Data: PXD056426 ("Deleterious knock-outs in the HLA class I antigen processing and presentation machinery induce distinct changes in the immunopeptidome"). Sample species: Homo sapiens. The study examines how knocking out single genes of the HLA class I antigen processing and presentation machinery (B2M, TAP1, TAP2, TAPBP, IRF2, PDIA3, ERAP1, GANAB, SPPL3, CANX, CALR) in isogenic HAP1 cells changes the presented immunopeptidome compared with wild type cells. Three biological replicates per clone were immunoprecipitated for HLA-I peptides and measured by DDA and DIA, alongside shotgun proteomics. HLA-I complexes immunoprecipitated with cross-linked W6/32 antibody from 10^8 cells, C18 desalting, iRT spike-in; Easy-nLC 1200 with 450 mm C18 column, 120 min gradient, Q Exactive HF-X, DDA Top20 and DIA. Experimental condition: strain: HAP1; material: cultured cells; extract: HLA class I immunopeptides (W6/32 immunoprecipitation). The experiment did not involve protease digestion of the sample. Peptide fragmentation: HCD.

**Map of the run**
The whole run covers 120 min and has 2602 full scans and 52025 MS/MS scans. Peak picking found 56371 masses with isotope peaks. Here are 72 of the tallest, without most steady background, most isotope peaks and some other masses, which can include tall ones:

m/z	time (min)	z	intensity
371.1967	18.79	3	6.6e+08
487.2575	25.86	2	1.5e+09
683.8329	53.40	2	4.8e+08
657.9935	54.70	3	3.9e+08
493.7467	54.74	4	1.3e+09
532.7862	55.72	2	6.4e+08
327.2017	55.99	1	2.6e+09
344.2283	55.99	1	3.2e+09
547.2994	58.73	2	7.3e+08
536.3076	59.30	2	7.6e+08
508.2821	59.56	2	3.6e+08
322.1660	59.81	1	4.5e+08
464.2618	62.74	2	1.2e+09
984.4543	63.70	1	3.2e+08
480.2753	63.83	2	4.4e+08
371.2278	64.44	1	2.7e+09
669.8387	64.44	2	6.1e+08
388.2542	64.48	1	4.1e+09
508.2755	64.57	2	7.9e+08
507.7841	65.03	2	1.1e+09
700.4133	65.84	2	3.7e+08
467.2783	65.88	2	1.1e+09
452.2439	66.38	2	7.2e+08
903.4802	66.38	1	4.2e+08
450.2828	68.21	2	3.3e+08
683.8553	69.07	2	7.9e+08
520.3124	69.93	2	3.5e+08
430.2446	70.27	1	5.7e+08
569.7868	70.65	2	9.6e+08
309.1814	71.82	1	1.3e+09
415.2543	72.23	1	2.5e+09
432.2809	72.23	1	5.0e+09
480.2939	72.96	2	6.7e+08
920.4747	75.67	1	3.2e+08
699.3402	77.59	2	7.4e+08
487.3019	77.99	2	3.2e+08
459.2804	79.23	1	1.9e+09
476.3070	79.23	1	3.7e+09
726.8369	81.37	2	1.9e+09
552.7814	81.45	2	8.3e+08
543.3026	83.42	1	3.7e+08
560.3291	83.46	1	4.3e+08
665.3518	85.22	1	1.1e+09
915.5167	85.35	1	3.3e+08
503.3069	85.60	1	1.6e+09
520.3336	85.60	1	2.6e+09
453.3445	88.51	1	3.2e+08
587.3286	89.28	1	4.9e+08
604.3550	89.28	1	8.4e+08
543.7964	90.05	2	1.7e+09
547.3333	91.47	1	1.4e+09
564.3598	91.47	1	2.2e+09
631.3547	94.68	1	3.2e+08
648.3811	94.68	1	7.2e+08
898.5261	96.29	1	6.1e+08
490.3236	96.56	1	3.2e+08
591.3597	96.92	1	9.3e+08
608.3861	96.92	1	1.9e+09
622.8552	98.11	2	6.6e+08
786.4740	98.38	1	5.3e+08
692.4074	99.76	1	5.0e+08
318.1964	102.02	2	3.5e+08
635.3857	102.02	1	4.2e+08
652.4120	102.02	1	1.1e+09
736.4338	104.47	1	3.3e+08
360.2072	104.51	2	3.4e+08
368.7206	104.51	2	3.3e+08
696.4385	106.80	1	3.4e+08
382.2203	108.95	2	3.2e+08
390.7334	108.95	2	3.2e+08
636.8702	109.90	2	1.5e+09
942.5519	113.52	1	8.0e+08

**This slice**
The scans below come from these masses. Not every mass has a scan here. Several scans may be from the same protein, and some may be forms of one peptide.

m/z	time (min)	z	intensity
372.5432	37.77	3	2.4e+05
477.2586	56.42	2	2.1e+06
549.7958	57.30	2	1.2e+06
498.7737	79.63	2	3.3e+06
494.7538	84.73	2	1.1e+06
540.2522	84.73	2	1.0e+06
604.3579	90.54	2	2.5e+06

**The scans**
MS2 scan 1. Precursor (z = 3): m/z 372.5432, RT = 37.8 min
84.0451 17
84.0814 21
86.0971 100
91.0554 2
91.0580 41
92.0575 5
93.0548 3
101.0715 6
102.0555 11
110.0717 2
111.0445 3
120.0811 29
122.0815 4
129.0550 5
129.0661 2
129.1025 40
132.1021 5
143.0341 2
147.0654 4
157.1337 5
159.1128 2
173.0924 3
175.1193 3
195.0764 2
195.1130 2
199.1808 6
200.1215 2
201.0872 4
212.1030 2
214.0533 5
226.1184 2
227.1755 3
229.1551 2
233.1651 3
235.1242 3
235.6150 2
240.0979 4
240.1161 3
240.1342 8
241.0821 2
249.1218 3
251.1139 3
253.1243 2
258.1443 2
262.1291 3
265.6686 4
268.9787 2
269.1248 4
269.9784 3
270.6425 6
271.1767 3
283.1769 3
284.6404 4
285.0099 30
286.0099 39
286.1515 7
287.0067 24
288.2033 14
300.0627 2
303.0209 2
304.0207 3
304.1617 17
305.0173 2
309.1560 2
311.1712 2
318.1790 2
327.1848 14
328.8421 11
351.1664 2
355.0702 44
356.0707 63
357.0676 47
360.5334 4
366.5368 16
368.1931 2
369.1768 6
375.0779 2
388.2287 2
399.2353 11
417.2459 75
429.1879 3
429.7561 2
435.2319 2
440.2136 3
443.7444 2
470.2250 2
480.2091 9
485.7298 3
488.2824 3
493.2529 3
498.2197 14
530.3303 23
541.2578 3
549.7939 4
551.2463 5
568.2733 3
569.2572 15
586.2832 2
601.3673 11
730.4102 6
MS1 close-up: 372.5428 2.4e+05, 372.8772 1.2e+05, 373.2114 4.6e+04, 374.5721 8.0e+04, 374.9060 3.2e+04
Candidates, best first:
1) QEKEAIERL, 99%
From: UV excision repair protein RAD23 homolog B (RAD23B, P54727) (or a close relative)
Fragment annotation: 132.1021: y1, 288.2033: y2, 417.2459: y3, 530.3303: y4, 265.6686: y4^2, 601.3673: y5, 730.4102: y6, 429.7561: y7^2, 586.2832: b5, 271.1767: y2-17, 399.2353: y3-18, 200.1215: y3-18^2, 240.0979: b2-18, 241.0821: b2-17, 368.1931: b3-18, 369.1768: b3-17, 498.2197: b4-17, 249.1218: b4-18^2, 568.2733: b5-18, 569.2572: b5-17, 284.6404: b5-18^2, 101.0715: a1, 366.5368: prec-18^3, 84.0451: immonium E-18, 84.0814: immonium K-17, 86.0971: immonium L/I, 102.0555: immonium E

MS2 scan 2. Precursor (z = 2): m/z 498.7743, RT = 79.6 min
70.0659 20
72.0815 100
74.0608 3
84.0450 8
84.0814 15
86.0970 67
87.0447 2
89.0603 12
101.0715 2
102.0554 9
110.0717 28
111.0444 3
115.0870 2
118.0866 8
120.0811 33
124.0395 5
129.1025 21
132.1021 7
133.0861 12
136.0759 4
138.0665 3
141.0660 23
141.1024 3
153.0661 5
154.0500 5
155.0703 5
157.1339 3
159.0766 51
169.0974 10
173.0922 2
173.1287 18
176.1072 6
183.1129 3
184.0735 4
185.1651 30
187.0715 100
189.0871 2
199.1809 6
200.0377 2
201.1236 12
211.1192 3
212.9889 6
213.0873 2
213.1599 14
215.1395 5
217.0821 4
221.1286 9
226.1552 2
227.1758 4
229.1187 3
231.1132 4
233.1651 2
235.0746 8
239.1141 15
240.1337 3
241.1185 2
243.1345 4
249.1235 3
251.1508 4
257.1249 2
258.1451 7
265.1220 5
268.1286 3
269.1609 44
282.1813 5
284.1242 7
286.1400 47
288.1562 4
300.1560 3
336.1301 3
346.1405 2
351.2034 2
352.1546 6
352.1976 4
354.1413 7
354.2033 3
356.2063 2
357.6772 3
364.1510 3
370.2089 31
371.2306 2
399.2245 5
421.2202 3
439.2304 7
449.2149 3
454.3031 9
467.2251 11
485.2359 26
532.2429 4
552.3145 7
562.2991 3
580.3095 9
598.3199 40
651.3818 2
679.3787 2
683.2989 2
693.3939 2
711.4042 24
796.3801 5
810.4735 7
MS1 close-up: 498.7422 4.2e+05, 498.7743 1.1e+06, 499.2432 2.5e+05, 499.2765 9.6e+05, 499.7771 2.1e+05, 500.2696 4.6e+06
Candidates, best first:
1) GEVLIDTHL, 99%
From: SIN3-HDAC complex-associated factor (SINHCAF, Q9NP50)
Fragment annotation: 132.1021: y1, 269.1609: y2, 370.2089: y3, 485.2359: y4, 598.3199: y5, 711.4042: y6, 356.2063: y6^2, 810.4735: y7, 187.0715: b2, 286.1400: b3, 399.2245: b4, 251.1508: y2-18, 352.1976: y3-18, 467.2251: y4-18, 580.3095: y5-18, 693.3939: y6-18, 268.1286: b3-18, 159.0766: a2, 258.1451: a3, 371.2306: a4, 185.1651: internal VL-28, 189.0871: internal DT-28, 199.1809: internal LI-28, 201.1236: internal EV-28, 211.1192: internal TH-28, 213.1599: internal VL, 217.0821: internal DT, 227.1758: internal LI, 229.1187: internal EV, 239.1141: internal TH, 336.1301: internal DTH-18, 354.1413: internal DTH, 72.0815: immonium V, 74.0608: immonium T, 84.0450: immonium E-18, 86.0970: immonium L/I, 102.0554: immonium E, 110.0717: immonium H

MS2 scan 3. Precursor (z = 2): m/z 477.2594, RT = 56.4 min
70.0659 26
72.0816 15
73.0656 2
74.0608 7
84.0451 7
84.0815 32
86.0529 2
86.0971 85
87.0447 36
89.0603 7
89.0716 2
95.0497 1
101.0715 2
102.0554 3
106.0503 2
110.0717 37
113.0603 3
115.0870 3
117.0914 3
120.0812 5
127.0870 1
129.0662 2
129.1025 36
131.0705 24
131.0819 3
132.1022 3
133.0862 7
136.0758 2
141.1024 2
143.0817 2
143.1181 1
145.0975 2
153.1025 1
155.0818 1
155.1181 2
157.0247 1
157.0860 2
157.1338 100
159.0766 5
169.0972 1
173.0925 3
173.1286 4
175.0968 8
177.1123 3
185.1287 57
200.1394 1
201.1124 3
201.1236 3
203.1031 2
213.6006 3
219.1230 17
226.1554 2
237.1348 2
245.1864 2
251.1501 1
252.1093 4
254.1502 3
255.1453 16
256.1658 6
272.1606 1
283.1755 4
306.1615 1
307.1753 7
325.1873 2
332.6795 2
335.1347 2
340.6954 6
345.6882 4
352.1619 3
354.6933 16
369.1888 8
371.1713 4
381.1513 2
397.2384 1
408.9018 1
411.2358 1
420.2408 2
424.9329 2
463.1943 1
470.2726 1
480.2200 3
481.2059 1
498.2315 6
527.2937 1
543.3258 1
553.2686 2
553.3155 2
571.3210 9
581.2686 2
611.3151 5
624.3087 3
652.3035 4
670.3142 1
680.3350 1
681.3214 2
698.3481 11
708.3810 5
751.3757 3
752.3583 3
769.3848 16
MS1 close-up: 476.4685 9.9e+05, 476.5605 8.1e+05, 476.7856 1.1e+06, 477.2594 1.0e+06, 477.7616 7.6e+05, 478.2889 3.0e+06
Candidates, best first:
1) ALASLENHV, 99%
From: E3 ubiquitin-protein ligase TRIM33 (TRIM33, Q9UPN9)
Fragment annotation: 255.1453: y2, 369.1888: y3, 498.2315: y4, 611.3151: y5, 306.1615: y5^2, 698.3481: y6, 769.3848: y7, 185.1287: b2, 256.1658: b3, 237.1348: y2-18, 352.1619: y3-17, 480.2200: y4-18, 481.2059: y4-17, 680.3350: y6-18, 681.3214: y6-17, 751.3757: y7-18, 752.3583: y7-17, 325.1873: b4-18, 157.1338: a2, 131.0819: internal AS-28, 159.0766: internal AS, 173.1286: internal SL-28, 201.1236: internal SL, 252.1093: internal NH, 254.1502: internal LAS-18, 272.1606: internal LAS, 381.1513: internal ENH, 72.0816: immonium V, 84.0451: immonium E-18, 86.0971: immonium L/I, 102.0554: immonium E, 110.0717: immonium H

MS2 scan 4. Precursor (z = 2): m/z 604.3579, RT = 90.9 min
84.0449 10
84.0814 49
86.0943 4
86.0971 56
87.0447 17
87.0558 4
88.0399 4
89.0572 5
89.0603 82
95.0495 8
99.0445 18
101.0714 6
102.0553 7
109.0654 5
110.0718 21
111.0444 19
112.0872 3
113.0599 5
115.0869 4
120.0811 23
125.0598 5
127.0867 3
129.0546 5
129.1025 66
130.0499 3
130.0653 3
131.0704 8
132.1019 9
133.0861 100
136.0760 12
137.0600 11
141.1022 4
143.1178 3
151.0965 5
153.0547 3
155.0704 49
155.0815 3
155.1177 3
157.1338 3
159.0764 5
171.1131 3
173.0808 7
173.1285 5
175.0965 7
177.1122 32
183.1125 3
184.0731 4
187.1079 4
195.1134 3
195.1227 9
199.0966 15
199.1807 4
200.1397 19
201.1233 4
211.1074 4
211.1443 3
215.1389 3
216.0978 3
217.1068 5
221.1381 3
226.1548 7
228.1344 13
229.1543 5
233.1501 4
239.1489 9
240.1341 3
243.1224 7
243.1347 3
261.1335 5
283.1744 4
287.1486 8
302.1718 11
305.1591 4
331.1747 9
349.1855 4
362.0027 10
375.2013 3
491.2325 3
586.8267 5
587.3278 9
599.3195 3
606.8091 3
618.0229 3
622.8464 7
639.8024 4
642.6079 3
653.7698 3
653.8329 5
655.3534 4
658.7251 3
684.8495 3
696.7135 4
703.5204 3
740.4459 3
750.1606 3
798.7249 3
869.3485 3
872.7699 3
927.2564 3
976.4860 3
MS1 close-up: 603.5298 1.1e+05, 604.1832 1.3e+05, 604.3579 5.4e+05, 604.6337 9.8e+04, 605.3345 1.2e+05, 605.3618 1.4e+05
Candidates, best first: no reliable match

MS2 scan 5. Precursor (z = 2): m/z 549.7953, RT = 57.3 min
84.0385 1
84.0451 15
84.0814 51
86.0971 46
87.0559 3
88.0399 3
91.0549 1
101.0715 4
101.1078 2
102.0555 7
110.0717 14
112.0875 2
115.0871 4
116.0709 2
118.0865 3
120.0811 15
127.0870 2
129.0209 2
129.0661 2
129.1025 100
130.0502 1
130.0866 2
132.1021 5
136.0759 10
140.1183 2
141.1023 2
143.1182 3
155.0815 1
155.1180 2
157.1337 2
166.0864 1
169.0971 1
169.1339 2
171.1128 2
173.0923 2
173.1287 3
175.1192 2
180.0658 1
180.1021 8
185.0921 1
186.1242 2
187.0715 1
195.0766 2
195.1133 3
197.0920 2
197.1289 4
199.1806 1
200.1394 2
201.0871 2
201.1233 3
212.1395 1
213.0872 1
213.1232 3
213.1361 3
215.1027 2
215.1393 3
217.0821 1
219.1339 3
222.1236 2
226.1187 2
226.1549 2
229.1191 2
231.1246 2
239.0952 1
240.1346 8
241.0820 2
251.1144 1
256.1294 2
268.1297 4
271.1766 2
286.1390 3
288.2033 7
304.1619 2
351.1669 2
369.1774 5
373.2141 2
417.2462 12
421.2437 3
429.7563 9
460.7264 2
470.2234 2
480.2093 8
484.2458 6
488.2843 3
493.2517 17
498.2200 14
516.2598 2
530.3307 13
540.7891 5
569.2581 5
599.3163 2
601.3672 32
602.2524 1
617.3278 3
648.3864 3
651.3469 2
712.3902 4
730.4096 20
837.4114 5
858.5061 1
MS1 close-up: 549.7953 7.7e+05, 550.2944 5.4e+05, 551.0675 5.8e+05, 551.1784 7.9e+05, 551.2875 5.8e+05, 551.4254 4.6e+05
Against scan 1, this peptide measures about 17.03 Da lighter. Recurring here: scan 1's y1, y2, y3, y4, y5, y6 and y7^2. Moved by the same mass: that scan's b5 to 569.2581.
Candidates, best first:
1) (pyro)-QEKEAIERL, 99%
From: UV excision repair protein RAD23 homolog B (RAD23B, P54727) (or a close relative)
Fragment annotation: 132.1021: y1, 288.2033: y2, 417.2462: y3, 530.3307: y4, 601.3672: y5, 730.4096: y6, 858.5061: y7, 429.7563: y7^2, 241.0820: b2, 369.1774: b3, 498.2200: b4, 569.2581: b5, 484.2458: b8^2, 271.1766: y2-17, 421.2437: y7-17^2, 351.1669: b3-18, 480.2093: b4-18, 84.0451: a1, 213.0872: a2, 470.2234: a4, 540.7891: prec-18^2, 84.0814: immonium K-17, 86.0971: immonium L/I, 101.0715: immonium Q, 101.1078: immonium K, 102.0555: immonium E, 112.0875: immonium R-17

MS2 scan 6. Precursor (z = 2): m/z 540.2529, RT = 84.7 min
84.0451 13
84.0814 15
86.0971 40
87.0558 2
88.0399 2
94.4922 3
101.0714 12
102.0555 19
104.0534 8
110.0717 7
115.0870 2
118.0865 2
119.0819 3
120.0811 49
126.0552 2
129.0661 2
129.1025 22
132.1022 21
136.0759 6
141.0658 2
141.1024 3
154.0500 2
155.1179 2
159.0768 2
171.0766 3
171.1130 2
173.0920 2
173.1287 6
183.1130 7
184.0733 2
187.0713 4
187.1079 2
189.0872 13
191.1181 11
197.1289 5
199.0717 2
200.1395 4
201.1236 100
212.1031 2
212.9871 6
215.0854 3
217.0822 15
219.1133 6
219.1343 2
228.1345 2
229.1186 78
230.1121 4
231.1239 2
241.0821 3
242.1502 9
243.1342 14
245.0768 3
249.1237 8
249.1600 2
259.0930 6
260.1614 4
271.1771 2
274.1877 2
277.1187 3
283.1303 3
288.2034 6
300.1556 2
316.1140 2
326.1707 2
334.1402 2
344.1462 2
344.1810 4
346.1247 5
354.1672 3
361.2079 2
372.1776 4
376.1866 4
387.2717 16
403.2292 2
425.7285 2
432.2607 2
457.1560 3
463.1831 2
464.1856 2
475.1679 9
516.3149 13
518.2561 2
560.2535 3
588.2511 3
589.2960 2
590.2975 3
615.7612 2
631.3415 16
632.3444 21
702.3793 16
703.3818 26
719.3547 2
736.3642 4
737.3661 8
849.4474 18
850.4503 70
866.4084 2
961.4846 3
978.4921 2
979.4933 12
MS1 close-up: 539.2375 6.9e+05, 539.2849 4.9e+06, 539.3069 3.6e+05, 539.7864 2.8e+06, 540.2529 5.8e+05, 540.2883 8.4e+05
Candidates, best first:
1) SEEEIMTQL, 99%
From: Sister chromatid cohesion protein DCC1 (DSCC1, Q9BVC3)
Fragment annotation: 132.1022: y1, 260.1614: y2, 361.2079: y3, 217.0822: b2, 346.1247: b3, 475.1679: b4, 588.2511: b5, 242.1502: y2-18, 243.1342: y2-17, 344.1810: y3-17, 199.0717: b2-18, 457.1560: b4-18, 189.0872: a2, 560.2535: a5, 84.0451: immonium E-18, 86.0971: immonium L/I, 101.0714: immonium Q, 102.0555: immonium E, 104.0534: immonium M
Probably co-isolated: VEFADEVRL, charge 2, m/z 539.28; its peaks: 229.1186: b2, 288.2034: y2, 376.1866: b3, 387.2717: y3, 516.3149: y4, 631.3415: y5, 702.3793: y6, 849.4474: y7, 978.4921: y8

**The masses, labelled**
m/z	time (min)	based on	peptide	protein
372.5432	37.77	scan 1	QEKEAIERL	RAD23B (or a close relative)
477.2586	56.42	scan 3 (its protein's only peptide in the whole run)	ALASLENHV	TRIM33 (rests on one peptide)
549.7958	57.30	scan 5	(pyro)-QEKEAIERL	RAD23B (or a close relative)
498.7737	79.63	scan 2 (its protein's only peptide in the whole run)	GEVLIDTHL	SINHCAF (rests on one peptide)
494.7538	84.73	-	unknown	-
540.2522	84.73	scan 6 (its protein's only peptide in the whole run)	SEEEIMTQL	DSCC1 (rests on one peptide)
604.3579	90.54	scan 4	unknown	-